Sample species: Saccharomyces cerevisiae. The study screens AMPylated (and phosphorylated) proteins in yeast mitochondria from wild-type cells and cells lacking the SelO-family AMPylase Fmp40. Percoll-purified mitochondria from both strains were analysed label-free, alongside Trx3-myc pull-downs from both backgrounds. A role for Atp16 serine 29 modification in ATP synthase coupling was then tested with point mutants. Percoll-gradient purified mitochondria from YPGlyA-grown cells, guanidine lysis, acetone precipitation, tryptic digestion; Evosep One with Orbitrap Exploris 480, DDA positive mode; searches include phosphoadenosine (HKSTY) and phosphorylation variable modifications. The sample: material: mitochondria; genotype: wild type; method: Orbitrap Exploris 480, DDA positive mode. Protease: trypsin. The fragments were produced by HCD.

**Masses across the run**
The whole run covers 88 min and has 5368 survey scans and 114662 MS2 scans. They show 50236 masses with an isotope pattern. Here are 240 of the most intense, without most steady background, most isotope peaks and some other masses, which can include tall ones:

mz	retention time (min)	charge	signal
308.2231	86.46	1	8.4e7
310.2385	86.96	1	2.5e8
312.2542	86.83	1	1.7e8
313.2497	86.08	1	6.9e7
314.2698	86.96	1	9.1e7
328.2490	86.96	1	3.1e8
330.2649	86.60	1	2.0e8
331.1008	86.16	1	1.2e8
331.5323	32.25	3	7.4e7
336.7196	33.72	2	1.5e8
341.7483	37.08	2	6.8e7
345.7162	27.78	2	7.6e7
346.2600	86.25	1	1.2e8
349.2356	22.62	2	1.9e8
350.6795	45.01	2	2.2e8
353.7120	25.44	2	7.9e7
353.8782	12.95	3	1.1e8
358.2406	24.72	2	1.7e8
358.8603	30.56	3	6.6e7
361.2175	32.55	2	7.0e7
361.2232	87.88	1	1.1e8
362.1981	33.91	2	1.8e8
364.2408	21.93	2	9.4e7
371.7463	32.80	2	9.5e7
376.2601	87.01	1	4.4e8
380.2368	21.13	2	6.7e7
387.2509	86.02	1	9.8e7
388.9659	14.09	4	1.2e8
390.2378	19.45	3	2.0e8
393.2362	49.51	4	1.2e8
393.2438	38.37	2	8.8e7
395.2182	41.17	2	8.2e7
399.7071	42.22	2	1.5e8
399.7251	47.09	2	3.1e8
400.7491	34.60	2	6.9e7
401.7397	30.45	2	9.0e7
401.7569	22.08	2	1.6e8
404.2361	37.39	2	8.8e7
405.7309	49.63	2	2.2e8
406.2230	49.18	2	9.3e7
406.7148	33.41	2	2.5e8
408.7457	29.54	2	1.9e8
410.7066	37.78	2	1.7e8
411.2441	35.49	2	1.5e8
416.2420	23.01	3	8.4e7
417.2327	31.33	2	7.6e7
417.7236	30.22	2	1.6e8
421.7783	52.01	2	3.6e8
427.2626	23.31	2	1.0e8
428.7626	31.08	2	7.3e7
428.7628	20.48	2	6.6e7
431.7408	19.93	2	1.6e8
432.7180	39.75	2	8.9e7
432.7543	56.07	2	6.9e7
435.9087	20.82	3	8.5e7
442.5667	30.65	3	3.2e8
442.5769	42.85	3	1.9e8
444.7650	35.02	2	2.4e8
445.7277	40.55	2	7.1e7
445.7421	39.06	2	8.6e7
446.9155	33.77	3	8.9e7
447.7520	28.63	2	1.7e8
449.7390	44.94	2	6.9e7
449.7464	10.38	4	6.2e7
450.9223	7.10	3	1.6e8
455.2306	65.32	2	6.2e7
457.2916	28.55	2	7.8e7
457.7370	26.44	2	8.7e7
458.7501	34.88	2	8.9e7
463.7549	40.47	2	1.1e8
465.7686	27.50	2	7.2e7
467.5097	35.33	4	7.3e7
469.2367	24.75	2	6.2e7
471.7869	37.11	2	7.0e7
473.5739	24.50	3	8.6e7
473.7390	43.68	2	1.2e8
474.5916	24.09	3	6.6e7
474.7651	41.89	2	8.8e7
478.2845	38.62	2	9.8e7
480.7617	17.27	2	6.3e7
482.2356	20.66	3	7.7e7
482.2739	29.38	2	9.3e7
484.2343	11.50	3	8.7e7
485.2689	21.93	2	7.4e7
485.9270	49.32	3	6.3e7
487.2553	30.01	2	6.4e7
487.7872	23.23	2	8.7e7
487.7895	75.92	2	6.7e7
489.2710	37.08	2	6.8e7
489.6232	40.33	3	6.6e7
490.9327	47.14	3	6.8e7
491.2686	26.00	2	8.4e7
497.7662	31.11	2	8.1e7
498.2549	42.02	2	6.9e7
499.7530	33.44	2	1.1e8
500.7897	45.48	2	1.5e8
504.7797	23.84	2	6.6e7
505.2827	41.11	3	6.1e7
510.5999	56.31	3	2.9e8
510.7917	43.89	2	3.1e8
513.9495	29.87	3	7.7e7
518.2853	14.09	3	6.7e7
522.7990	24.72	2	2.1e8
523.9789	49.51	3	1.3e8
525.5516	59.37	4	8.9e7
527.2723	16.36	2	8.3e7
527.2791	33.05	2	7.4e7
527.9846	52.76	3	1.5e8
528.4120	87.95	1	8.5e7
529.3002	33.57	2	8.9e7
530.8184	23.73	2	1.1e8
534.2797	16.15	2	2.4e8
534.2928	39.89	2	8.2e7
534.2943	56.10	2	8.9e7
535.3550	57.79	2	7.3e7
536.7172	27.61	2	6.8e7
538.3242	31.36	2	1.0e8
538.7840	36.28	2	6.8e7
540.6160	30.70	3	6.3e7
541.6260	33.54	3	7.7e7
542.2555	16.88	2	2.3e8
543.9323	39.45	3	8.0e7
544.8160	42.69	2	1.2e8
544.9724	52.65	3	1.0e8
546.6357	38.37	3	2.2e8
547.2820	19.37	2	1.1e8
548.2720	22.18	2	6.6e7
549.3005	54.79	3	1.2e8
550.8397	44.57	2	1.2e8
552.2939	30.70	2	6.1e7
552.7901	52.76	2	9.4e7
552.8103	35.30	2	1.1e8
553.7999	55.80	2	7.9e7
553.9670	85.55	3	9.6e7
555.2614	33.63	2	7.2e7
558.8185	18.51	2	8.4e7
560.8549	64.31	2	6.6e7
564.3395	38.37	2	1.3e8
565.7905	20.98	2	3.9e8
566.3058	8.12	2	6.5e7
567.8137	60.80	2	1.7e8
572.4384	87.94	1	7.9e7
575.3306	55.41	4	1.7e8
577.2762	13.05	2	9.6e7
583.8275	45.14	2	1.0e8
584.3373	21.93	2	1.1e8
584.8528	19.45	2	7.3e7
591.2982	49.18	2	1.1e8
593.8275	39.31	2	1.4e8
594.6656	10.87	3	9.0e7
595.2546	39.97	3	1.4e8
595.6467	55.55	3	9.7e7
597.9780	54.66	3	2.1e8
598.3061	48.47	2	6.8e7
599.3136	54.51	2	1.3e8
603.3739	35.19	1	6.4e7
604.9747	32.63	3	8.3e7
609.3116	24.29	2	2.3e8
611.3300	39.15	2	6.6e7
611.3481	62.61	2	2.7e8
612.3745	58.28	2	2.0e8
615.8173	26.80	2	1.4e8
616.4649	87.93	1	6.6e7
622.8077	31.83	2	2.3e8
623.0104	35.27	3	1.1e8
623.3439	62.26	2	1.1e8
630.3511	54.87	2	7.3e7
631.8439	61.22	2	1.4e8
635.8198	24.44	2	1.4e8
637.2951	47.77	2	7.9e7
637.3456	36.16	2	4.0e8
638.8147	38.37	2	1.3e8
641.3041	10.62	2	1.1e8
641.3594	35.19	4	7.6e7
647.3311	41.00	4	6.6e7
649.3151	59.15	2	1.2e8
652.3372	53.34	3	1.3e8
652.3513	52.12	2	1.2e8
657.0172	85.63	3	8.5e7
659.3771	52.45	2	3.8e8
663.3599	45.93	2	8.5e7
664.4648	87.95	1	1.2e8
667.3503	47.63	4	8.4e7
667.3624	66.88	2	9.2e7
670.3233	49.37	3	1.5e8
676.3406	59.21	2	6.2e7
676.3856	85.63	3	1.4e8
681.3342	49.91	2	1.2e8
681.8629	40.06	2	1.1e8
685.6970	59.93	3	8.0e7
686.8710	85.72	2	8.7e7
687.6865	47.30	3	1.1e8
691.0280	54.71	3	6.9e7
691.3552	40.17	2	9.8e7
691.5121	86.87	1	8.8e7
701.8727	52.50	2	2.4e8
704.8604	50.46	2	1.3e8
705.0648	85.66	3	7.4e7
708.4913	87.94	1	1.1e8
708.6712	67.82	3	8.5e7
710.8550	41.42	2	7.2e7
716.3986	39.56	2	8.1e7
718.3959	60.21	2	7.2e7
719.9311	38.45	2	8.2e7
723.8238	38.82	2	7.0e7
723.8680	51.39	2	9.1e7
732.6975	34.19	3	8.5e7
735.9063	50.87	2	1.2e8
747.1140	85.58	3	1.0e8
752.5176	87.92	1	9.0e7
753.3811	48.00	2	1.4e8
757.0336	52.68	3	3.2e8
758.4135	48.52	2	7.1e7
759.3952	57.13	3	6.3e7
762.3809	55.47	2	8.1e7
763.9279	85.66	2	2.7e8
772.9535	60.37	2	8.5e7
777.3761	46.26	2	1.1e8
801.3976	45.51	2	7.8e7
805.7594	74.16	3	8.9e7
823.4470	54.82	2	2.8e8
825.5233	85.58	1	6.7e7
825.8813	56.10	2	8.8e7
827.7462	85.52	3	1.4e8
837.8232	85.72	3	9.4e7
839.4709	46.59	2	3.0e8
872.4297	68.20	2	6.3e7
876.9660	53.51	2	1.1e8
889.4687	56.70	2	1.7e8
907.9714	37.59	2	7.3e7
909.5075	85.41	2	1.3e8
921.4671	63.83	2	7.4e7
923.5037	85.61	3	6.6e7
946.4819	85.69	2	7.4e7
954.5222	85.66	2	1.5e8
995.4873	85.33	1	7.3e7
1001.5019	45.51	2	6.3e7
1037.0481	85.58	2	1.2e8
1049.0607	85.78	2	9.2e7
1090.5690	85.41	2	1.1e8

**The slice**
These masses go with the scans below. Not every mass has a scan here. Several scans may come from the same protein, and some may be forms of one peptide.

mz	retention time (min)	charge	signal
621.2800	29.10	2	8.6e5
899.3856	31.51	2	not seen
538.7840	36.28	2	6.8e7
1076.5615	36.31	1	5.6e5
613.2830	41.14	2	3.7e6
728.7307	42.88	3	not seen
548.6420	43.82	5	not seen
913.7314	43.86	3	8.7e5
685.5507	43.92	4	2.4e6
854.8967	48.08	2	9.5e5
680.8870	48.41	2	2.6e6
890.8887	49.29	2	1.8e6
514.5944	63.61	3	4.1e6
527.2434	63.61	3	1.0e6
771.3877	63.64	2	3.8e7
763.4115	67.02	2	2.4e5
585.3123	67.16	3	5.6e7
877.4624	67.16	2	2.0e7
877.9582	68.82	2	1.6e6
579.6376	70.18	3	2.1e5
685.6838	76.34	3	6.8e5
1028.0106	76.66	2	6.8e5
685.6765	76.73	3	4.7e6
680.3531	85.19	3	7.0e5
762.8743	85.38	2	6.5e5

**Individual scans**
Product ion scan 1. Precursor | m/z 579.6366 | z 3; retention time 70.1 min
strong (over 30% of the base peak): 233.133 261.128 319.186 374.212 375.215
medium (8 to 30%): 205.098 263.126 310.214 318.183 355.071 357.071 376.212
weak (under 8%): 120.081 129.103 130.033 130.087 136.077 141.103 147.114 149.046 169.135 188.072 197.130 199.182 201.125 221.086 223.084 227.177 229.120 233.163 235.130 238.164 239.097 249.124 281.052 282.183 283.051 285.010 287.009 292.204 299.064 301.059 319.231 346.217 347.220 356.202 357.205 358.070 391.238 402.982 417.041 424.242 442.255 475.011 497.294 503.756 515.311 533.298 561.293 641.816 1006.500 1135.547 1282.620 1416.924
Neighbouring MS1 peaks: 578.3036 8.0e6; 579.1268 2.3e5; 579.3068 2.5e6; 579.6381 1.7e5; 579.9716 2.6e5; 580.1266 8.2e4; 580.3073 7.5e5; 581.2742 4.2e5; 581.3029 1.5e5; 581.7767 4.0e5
First choice: IDLLFEEN[Ammonia-loss]NFKPFK (15%) or IDLLFEENN[Ammonia-loss]FKPFK (15%) or something else (70%)
Localization is not certain.
From: Rotenone-insensitive NADH-ubiquinone oxidoreductase, mitochondrial (NDI1, P32340), if the peptide is right
Fragment matches for the first candidate: Imm-F 120.081; y1-H2O 129.103; y1-NH3 130.087; y1 147.114; a2 201.125; b2 229.120; y3-NH3 374.212; y3 391.238; y8²⁺ 503.756; y10²⁺ 641.816; y8 1006.500; y9 1135.547; y10 1282.620

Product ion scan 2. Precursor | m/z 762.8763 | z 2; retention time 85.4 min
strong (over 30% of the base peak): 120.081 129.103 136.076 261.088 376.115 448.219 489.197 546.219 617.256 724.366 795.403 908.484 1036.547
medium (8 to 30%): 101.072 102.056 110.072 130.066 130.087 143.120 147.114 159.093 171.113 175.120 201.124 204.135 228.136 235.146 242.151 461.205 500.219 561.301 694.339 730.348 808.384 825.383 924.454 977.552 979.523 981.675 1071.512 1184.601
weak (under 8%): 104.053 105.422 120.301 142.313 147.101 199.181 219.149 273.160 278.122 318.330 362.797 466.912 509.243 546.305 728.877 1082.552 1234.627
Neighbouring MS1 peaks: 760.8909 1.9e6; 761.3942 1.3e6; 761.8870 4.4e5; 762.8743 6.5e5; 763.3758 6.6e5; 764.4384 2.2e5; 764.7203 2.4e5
First choice: YN[Ammonia-loss]DLGALAYLGSER (70%) or something else (30%)
From: Rotenone-insensitive NADH-ubiquinone oxidoreductase, mitochondrial (NDI1, P32340), if the peptide is right
Fragment matches: Imm-E 102.056; Imm-Y 136.076; internal LG-CO 143.120; internal LG 171.113; y1 175.120; internal LGA 242.151; b2 261.088; b3 376.115; y4 448.219; a4 461.205; b4 489.197; b5 546.219; y5 561.301; b6 617.256; y6 724.366; b7 730.348; y7 795.403; y8 908.484; y9 979.523; y10 1036.547

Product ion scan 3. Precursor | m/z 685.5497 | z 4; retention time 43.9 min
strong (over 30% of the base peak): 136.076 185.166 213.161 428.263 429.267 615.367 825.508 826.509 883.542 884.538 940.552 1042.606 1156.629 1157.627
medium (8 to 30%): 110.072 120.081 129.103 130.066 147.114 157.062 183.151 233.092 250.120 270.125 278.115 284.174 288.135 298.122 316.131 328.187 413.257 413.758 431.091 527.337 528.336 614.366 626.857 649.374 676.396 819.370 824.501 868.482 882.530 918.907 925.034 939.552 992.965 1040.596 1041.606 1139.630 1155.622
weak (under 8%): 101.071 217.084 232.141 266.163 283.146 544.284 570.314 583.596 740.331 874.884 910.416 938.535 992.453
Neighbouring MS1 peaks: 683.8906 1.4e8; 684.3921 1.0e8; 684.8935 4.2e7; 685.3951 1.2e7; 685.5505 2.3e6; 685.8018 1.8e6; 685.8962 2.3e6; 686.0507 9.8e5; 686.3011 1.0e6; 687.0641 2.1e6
First choice: EWYNYFAQASHTDDSTDSHTVHK (90%)
From: Protein AFG1 (AFG1, P32317)
Fragment matches: Imm-Q 101.071; Imm-H 110.072; Imm-F 120.081; y1-H2O 129.103; Imm-Y 136.076; y1 147.114; y2-H2O 266.163; y2 284.174; a2 288.135; b2-H2O 298.122; b2 316.131; y13²⁺ 740.331; y15²⁺ 819.370; y16-NH3²⁺ 874.884; y17²⁺ 918.907; y18²⁺ 992.453

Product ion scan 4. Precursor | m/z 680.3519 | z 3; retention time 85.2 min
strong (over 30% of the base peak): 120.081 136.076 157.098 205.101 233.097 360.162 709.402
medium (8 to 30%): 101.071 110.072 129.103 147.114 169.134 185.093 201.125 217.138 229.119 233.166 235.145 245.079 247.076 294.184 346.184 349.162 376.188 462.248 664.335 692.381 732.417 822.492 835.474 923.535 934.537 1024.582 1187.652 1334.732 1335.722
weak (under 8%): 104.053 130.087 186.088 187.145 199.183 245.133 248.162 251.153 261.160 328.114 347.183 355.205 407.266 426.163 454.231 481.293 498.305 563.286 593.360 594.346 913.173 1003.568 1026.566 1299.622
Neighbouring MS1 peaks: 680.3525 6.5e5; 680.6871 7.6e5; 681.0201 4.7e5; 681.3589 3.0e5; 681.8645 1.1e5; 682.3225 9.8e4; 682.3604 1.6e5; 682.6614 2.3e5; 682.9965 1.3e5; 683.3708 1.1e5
First choice: TMLMDLFYTTIPNHLTK (99%)
From: Protein AFG1 (AFG1, P32317)
Fragment matches: Imm-M 104.053; Imm-H 110.072; Imm-F 120.081; y1-H2O 129.103; y1-NH3 130.087; Imm-Y 136.076; y1 147.114; internal DL-CO 201.125; a2 205.101; internal ML-CO 217.138; internal DL 229.119; b2 233.097; internal LF-CO 233.166; internal ML 245.133; internal MD 247.076; y2 248.162; internal HL 251.153; internal LF 261.160; b3 346.184; internal PNH 349.162; y6²⁺ 355.205; internal LMD 360.162; internal DLF 376.188; internal IPNH 462.248; y4 498.305; y5-H2O 594.346; y6-NH3 692.381; y6 709.402; y7 822.492; y8 923.535; y9 1024.582; y10 1187.652; y11 1334.732

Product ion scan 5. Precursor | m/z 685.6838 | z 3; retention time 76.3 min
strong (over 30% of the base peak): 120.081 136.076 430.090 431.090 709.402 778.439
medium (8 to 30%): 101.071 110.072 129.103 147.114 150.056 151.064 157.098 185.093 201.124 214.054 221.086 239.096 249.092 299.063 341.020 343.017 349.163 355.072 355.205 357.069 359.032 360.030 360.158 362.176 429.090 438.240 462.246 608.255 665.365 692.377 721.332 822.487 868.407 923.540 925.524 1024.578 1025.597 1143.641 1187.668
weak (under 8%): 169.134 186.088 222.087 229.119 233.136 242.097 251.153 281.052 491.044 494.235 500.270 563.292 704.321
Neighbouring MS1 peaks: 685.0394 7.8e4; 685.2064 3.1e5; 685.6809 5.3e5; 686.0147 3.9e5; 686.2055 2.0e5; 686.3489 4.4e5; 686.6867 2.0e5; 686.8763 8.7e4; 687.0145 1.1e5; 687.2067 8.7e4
Against scan 4, the neutral mass is about 16.00 Da heavier. Shared peaks include scan 4's y1, y6, y6²⁺, y7, y8 and y9. Shifted by that mass: that scan's b2 to 249.092, b3 to 362.176.
First choice: TM[Oxidation]LMDLFYTTIPNHLTK (99%)
From: Protein AFG1 (AFG1, P32317)
Fragment matches: Imm-H 110.072; Imm-F 120.081; y1-H2O 129.103; Imm-Y 136.076; y1 147.114; b2-CH4SO 185.093; b2 249.092; internal PNH 349.163; y6²⁺ 355.205; internal LMD 360.158; b3 362.176; internal IPNH 462.246; b5 608.255; y6-NH3 692.377; y6 709.402; b6 721.332; y7 822.487; b7 868.407; y8 923.540; y9 1024.578

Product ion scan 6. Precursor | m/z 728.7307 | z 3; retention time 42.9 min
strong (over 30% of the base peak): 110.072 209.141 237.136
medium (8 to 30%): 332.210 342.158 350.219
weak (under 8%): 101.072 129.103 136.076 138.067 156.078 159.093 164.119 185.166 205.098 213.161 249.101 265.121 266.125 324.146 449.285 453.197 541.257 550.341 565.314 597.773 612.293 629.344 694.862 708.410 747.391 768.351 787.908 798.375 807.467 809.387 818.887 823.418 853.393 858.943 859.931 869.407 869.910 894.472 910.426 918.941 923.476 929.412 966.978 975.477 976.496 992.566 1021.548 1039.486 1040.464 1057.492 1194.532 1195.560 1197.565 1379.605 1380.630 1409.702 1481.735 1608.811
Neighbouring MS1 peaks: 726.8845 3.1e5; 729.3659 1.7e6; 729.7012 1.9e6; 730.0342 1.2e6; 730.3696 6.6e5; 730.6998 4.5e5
First choice: KIPRPVSSVYYFPSDTSIK (60%) or something else (40%)
From: Protein AFG1 (AFG1, P32317), if the peptide is right
Fragment matches: y1-H2O 129.103; Imm-Y 136.076; y7 747.391; y8 894.472; y16²⁺ 923.476

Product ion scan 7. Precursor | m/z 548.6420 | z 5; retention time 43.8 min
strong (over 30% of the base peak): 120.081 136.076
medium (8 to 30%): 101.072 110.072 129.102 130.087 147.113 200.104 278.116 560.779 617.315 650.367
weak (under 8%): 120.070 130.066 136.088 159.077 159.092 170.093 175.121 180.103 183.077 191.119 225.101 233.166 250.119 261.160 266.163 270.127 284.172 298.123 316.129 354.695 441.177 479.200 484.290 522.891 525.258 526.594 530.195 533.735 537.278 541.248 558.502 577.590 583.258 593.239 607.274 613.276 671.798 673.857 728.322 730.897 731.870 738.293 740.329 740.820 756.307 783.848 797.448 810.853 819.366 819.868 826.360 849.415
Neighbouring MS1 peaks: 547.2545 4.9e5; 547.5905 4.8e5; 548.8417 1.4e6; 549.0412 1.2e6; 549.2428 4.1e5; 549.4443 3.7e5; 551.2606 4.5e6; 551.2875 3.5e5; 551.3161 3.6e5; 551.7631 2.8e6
The same neutral mass as scan 3, in a different charge state and at about the same time. Shared peaks include that scan's b2, y1, y2, y13²⁺ and y15²⁺.
First choice: EWYNYFAQASHTDDSTDSHTVHK (99%)
From: Protein AFG1 (AFG1, P32317)
Fragment matches: Imm-Q 101.072; Imm-H 110.072; Imm-F 120.081; y1-H2O 129.102; y1-NH3 130.087; Imm-Y 136.076; y1 147.113; internal AS 159.077; Imm-W 159.092; internal AQ 200.104; internal SH 225.101; internal YN-CO 250.119; y2-H2O 266.163; internal YN 278.116; y2 284.172; b2-H2O 298.123; b2 316.129; y6²⁺ 354.695; internal YNY 441.177; b3 479.200; y4 484.290; b4 593.239; y12²⁺ 671.798; b5-H2O 738.293; y13²⁺ 740.329; b12-H2O²⁺ 740.820; b5 756.307; y14²⁺ 783.848; y15-NH3²⁺ 810.853; y15²⁺ 819.366; y15²⁺ 13C 819.868

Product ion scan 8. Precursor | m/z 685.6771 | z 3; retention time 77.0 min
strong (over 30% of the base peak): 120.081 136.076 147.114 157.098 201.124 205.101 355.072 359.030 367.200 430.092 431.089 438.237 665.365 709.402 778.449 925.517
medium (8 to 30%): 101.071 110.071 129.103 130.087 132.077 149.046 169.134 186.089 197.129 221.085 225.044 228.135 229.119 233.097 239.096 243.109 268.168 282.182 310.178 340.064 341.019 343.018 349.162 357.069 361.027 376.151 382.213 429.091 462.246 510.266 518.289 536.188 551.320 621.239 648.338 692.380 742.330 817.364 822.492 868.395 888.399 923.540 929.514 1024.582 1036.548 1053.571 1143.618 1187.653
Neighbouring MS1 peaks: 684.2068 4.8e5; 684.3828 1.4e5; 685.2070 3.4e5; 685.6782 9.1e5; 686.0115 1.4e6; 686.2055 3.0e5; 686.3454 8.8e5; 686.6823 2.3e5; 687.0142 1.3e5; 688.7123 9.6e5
Same precursor as scan 5. A modification may sit on another residue here, which would move the fragments between the two sites. Recurring here: scan 5's b7, y1, y6, y7, y8 and y9.
First choice: TMLM[Oxidation]DLFYTTIPNHLTK (85%) or something else (15%)
From: Protein AFG1 (AFG1, P32317)
Fragment matches: Imm-H 110.071; Imm-F 120.081; y1-H2O 129.103; y1-NH3 130.087; Imm-Y 136.076; y1 147.114; a2 205.101; b2 233.097; internal PNH 349.162; internal IPNH 462.246; y6-NH3 692.380; y6 709.402; y7 822.492; b7 868.395; y8 923.540; y9 1024.582; y10 1187.653

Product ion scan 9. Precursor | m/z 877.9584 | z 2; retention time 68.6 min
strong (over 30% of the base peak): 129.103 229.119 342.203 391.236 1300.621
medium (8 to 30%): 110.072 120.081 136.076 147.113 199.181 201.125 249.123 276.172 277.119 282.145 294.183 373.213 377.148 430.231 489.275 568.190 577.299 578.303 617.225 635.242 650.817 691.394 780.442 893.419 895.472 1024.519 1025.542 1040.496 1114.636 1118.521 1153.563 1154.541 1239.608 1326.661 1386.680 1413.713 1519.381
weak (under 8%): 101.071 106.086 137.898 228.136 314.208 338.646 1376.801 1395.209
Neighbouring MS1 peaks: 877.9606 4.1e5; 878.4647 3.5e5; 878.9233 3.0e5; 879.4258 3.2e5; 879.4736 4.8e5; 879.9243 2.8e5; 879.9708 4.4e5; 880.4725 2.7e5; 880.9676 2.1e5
First choice: IDLLFEEN[Deamidated]NFKPFK (95%)
From: Rotenone-insensitive NADH-ubiquinone oxidoreductase, mitochondrial (NDI1, P32340)
Fragment matches: Imm-F 120.081; y1-H2O 129.103; y1 147.113; a2 201.125; b2 229.119; internal FE-CO 249.123; y2-H2O 276.172; internal FE 277.119; y2 294.183; a3 314.208; b3 342.203; internal N[Deamidated]NF 377.148; y3 391.236; internal DLLF 489.275; y10²⁺ 650.817; y6 780.442; y7 895.472; y8 1024.519; y9 1153.563; y10 1300.621; y11 1413.713

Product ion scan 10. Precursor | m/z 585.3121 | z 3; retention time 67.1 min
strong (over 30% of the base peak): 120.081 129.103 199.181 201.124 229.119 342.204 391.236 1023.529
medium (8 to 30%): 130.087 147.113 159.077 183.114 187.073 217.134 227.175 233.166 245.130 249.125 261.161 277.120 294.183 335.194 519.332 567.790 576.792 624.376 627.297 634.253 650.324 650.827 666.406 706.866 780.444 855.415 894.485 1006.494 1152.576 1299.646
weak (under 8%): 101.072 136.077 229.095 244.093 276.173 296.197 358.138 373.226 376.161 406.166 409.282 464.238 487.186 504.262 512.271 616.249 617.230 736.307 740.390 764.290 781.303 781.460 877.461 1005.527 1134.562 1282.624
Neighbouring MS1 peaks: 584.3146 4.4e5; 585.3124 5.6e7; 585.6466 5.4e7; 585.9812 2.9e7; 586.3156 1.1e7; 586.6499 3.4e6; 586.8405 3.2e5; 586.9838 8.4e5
Relative to scan 9, the neutral mass is about 0.99 Da lighter. The peaks in common include scan 9's b2, b3, y1, y2, y3 and y6. Shifted by that mass, divided by the ion's charge: scan 9's y7 to 894.485, y8 to 1023.529, y9 to 1152.576, y10 to 1299.646, y10²⁺ to 650.324.
First choice: IDLLFEENNFKPFK (99%)
From: Rotenone-insensitive NADH-ubiquinone oxidoreductase, mitochondrial (NDI1, P32340)
Fragment matches: Imm-F 120.081; y1-H2O 129.103; y1-NH3 130.087; y1 147.113; internal LL-CO 199.181; a2 201.124; internal PF-CO 217.134; internal LL 227.175; internal NN 229.095; b2 229.119; internal LF-CO 233.166; internal EN 244.093; internal PF 245.130; internal FE-CO 249.125; internal LF 261.161; y2-H2O 276.173; internal FE 277.120; y2 294.183; b3 342.204; internal ENN 358.138; y3-H2O 373.226; internal NNF 376.161; y3 391.236; internal FEE 406.166; internal NNFK 504.262; y8²⁺ 512.271; y4 519.332; y9-H2O²⁺ 567.790; y9²⁺ 576.792; y10²⁺ 650.324; y10²⁺ 13C 650.827; y5 666.406; y11²⁺ 706.866; y6 780.444; y7-NH3 877.461; y7 894.485; y8-H2O 1005.527; y8-NH3 1006.494; y8 1023.529; y9-H2O 1134.562; y9 1152.576; y10-NH3 1282.624; y10 1299.646

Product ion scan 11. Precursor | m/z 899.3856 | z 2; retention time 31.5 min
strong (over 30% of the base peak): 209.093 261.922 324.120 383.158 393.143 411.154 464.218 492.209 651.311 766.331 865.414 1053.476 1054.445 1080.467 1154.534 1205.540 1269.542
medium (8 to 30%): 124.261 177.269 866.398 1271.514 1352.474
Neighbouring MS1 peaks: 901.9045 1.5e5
First choice: EPDSVDTGMVDEM[Oxidation]VEK with an M+1 precursor (90%)
From: Protein AFG1 (AFG1, P32317)
Fragment matches: b2-H2O 209.093; b3-H2O 324.120; b4-H2O 411.154; y5 651.311; y6 766.331; y7 865.414; y9 1053.476; y10 1154.534; y11 1269.542

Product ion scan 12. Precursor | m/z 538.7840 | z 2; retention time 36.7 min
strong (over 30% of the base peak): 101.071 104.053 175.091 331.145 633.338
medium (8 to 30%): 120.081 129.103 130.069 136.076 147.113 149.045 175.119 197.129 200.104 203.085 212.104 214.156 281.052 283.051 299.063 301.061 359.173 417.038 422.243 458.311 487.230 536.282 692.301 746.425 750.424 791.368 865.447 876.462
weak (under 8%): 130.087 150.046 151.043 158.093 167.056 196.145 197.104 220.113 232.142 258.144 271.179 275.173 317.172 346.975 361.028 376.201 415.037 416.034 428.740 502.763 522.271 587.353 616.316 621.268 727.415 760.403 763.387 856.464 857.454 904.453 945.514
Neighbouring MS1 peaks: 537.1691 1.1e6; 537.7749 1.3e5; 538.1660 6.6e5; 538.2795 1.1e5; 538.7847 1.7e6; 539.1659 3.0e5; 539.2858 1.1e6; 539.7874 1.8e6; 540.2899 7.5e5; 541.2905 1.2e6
First choice: MAQIPNFQK (99%)
From: Rotenone-insensitive NADH-ubiquinone oxidoreductase, mitochondrial (NDI1, P32340)
Fragment matches: Imm-Q 101.071; Imm-M 104.053; Imm-F 120.081; y1-H2O 129.103; y1-NH3 130.087; y1 147.113; a2 175.091; b2 203.085; y2-NH3 258.144; y2 275.173; y5²⁺ 317.172; b3 331.145; internal PNF 359.173; y3 422.243; internal PNFQ 487.230; y4 536.282; y5-NH3 616.316; y5 633.338; y6 746.425; y7-NH3 857.454; y8 945.514

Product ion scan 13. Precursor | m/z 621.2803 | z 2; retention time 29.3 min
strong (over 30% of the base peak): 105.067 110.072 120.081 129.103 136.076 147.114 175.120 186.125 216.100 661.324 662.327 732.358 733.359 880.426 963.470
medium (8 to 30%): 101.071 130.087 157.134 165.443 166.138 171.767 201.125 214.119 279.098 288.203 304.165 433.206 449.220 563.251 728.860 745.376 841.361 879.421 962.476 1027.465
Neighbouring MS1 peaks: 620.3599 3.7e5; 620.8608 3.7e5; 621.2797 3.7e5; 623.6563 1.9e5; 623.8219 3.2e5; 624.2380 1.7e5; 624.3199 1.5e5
First choice: SQM[Oxidation]FALDEER (99%)
From: Protein AFG1 (AFG1, P32317)
Fragment matches: Imm-Q 101.071; Imm-F 120.081; y1 175.120; b2 216.100; y2 304.165; y3 433.206; y5 661.324; y6 732.358; y7 879.421

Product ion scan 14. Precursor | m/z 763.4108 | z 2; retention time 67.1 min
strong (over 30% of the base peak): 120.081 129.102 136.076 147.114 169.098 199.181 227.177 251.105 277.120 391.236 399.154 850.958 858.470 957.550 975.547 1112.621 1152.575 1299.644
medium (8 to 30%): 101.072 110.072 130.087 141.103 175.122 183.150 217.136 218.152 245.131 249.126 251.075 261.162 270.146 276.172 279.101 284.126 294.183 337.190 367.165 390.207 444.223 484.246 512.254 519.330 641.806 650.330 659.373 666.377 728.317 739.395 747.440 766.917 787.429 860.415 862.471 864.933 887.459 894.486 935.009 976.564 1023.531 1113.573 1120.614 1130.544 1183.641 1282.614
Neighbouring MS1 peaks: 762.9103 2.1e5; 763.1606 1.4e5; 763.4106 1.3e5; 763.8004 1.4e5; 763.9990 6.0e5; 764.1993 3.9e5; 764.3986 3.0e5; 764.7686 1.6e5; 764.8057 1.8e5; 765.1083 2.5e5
Relative to scan 10, the neutral mass is about 228.11 Da lighter. The peaks in common include that scan's y2, y3, y4, y7, y8, y9, y10 and y10²⁺.
First choice: LLFEENNFKPFK (99%)
From: Rotenone-insensitive NADH-ubiquinone oxidoreductase, mitochondrial (NDI1, P32340)
Fragment matches: Imm-F 120.081; y1-H2O 129.102; y1-NH3 130.087; y1 147.114; a2 199.181; b2 227.177; y2-H2O 276.172; y2 294.183; internal LFE 390.207; y3 391.236; y4 519.330; y10-NH3²⁺ 641.806; y10²⁺ 650.330; b7 860.415; y7 894.486; y8 1023.531; y9 1152.575; y10-NH3 1282.614; y10 1299.644

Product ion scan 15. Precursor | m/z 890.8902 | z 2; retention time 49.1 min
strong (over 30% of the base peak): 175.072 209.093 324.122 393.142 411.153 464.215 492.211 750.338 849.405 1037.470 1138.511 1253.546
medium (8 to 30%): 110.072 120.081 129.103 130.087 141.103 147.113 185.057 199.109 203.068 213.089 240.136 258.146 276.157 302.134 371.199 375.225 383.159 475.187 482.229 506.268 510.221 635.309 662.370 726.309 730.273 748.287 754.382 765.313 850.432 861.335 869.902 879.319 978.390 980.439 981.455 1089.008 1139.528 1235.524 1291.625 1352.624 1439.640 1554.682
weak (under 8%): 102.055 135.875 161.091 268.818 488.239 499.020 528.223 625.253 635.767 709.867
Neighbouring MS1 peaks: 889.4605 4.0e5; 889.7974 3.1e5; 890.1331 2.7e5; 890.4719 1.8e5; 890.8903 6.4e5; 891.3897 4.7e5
First choice: EPDSVDTGMVDEMVEK (99%)
From: Protein AFG1 (AFG1, P32317)
Fragment matches: a1 102.055; y1-H2O 129.103; y1-NH3 130.087; y1 147.113; internal DS-CO 175.072; internal DS-H2O 185.057; a2 199.109; internal DS 203.068; b2-H2O 209.093; internal PD 213.089; y2-H2O 258.146; y2 276.157; internal DSV 302.134; b3-H2O 324.122; y3 375.225; b4-H2O 411.153; internal MVDE 475.187; y4 506.268; b5-H2O 510.221; b6-H2O 625.253; y5 635.309; y6 750.338; y7 849.405; y8 980.439; y9 1037.470; y10 1138.511; y11-H2O 1235.524; y11 1253.546; y12 1352.624; y13 1439.640; y14 1554.682

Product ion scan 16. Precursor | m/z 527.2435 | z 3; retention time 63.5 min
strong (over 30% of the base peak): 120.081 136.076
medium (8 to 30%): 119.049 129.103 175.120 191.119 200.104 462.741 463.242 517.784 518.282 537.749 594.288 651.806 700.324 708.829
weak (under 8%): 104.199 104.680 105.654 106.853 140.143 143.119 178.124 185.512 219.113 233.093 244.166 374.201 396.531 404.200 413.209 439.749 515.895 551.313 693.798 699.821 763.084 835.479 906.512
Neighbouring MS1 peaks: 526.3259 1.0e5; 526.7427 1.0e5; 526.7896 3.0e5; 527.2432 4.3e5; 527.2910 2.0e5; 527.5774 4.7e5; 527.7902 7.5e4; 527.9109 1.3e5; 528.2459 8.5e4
First choice: YNDLGALAYLGSER with a calcium ion in place of two protons (+37.947 Da) (unlocalised) (35%) or something else (65%)
From: Rotenone-insensitive NADH-ubiquinone oxidoreductase, mitochondrial (NDI1, P32340), if the peptide is right
Fragment matches: Imm-Y 136.076; y1 175.120; y11³⁺ 396.531; y10²⁺ 537.749; y11²⁺ 594.288; y12²⁺ 651.806; y13-H2O²⁺ 699.821; y13-NH3²⁺ 700.324; y13²⁺ 708.829

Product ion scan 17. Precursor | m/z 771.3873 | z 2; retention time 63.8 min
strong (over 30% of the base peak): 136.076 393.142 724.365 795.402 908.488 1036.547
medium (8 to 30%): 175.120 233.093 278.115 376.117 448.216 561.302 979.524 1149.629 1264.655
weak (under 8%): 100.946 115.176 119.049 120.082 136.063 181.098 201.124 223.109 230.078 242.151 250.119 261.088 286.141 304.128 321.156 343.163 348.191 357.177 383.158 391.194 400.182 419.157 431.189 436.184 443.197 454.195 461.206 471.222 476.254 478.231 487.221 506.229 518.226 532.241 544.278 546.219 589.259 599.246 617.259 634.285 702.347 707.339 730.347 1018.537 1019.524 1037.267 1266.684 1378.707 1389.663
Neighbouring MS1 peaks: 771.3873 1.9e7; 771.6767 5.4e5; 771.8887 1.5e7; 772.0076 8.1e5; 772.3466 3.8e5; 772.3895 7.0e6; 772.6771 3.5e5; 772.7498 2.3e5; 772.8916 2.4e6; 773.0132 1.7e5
First choice: YNDLGALAYLGSER (99%)
From: Rotenone-insensitive NADH-ubiquinone oxidoreductase, mitochondrial (NDI1, P32340)
Fragment matches: Imm-Y 136.076; y1 175.120; internal ND 230.078; internal LGA 242.151; a2 250.119; b2-NH3 261.088; b2 278.115; internal DLG 286.141; internal NDL 343.163; internal LAY 348.191; internal DLGA 357.177; b3-NH3 376.117; y3 391.194; b3 393.142; internal NDLG 400.182; y4-NH3 431.189; y4 448.216; a4 478.231; b4 506.229; y5-NH3 544.278; b5-NH3 546.219; y5 561.302; b6-NH3 617.259; b6 634.285; y6-NH3 707.339; y6 724.365; b7-NH3 730.347; y7 795.402; y8 908.488; y9 979.524; y10-H2O 1018.537; y10-NH3 1019.524; y10 1036.547; y11 1149.629; y12 1264.655; y13 1378.707

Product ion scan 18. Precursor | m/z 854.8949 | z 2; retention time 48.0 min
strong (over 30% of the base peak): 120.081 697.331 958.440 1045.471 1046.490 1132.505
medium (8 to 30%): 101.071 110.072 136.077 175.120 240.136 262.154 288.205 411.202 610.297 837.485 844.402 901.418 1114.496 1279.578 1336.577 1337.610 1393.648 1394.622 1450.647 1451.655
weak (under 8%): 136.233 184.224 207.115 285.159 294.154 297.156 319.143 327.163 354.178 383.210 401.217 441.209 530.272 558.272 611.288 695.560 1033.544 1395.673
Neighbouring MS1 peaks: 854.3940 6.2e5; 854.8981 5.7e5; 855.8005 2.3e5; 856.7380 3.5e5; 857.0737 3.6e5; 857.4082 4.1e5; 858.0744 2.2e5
First choice: no peptide assigned

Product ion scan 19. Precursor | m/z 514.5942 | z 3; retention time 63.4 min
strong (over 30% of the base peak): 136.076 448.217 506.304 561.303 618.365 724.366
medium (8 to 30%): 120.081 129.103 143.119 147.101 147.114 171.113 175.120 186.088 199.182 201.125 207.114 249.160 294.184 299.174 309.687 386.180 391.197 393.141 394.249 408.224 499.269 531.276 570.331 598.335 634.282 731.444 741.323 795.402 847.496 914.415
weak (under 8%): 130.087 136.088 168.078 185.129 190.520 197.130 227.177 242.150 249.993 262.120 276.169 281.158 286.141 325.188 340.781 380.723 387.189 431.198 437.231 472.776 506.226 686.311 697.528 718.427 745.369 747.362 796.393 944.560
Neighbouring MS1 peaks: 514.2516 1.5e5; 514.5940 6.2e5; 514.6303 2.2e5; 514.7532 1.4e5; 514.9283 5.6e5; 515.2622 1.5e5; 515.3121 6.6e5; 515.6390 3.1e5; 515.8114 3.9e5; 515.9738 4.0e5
Same neutral mass as scan 17, at another charge and at about the same time. Recurring here: that scan's b4, b6, y1, y3, y4, y5, y6 and y7.
First choice: YNDLGALAYLGSER (99%)
From: Rotenone-insensitive NADH-ubiquinone oxidoreductase, mitochondrial (NDI1, P32340)
Fragment matches: Imm-Y 136.076; y1 175.120; internal LGA 242.150; y5²⁺ 281.158; internal DLG 286.141; internal LGSE 387.189; y3 391.197; b3 393.141; y4 448.217; b4 506.226; y5 561.303; b6 634.282; y6 724.366; b7 747.362; y7 795.402

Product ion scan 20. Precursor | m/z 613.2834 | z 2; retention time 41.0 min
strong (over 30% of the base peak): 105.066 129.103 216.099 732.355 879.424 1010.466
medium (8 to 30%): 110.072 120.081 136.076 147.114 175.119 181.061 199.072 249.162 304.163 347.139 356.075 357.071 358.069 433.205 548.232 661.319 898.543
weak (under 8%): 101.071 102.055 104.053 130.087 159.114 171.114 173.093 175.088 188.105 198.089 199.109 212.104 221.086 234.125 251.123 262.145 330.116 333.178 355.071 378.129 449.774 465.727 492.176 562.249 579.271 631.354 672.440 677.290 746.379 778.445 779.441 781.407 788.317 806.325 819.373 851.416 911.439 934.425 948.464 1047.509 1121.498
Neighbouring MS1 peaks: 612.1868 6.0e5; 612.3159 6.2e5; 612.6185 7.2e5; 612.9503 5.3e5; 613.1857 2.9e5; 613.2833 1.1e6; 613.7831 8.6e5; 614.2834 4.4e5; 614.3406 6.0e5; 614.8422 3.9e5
Compared with scan 13, this peptide measures about 15.99 Da lighter. The peaks in common include scan 13's b2, y1, y2, y3, y5, y6 and y7.
First choice: SQMFALDEER (99%)
From: Protein AFG1 (AFG1, P32317)
Fragment matches: Imm-Q 101.071; Imm-E 102.055; Imm-M 104.053; Imm-F 120.081; y1 175.119; a2 188.105; b2-H2O 198.089; b2-NH3 199.072; b2 216.099; y2 304.163; b3-NH3 330.116; b3 347.139; y3 433.205; y4 548.232; y5 661.319; y6 732.355; y7 879.424; y8 1010.466; y9-NH3 1121.498

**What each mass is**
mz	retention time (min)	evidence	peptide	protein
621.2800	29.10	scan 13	SQM[Oxidation]FALDEER	AFG1
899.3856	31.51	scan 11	EPDSVDTGMVDEM[Oxidation]VEK with an M+1 precursor	AFG1
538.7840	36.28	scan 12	MAQIPNFQK	NDI1
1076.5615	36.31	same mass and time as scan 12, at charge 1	MAQIPNFQK	NDI1
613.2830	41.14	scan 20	SQMFALDEER	AFG1
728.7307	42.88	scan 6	KIPRPVSSVYYFPSDTSIK (uncertain)	AFG1, if the peptide is right
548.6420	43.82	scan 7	EWYNYFAQASHTDDSTDSHTVHK	AFG1
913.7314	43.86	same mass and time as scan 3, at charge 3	EWYNYFAQASHTDDSTDSHTVHK	AFG1
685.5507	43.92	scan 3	EWYNYFAQASHTDDSTDSHTVHK	AFG1
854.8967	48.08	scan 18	not assigned	-
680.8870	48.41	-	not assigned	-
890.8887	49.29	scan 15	EPDSVDTGMVDEMVEK	AFG1
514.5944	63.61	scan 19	YNDLGALAYLGSER	NDI1
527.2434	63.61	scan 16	YNDLGALAYLGSER plus a calcium ion in place of two protons (+37.947 Da), site not determined (only a guess)	NDI1, if the peptide is right
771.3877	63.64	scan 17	YNDLGALAYLGSER	NDI1
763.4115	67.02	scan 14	LLFEENNFKPFK	NDI1
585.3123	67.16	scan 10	IDLLFEENNFKPFK	NDI1
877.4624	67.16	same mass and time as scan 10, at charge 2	IDLLFEENNFKPFK	NDI1
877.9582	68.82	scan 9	IDLLFEEN[Deamidated]NFKPFK	NDI1
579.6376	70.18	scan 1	IDLLFEEN[Ammonia-loss]NFKPFK (only a guess)	NDI1, if the peptide is right
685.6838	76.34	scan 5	TM[Oxidation]LMDLFYTTIPNHLTK	AFG1
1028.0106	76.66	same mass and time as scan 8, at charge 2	TMLM[Oxidation]DLFYTTIPNHLTK	AFG1
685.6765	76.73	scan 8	TMLM[Oxidation]DLFYTTIPNHLTK	AFG1
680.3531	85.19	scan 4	TMLMDLFYTTIPNHLTK	AFG1
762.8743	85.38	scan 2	YN[Ammonia-loss]DLGALAYLGSER (uncertain)	NDI1, if the peptide is right

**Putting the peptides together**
- Scans 3, 4, 5, 7, 8, 11, 13, 15 and 20: 4 peptides of Protein AFG1 (AFG1, P32317). These scans cover residues 133-149, 313-335, 450-465 and 476-485 of its 509 residues. Scan 6 may belong here too.
- Scans 9, 10, 12, 14, 17 and 19: 4 peptides of Rotenone-insensitive NADH-ubiquinone oxidoreductase, mitochondrial (NDI1, P32340). These scans cover residues 410-418 and 427-454 of its 513 residues. Scans 1, 2 and 16 may belong here too.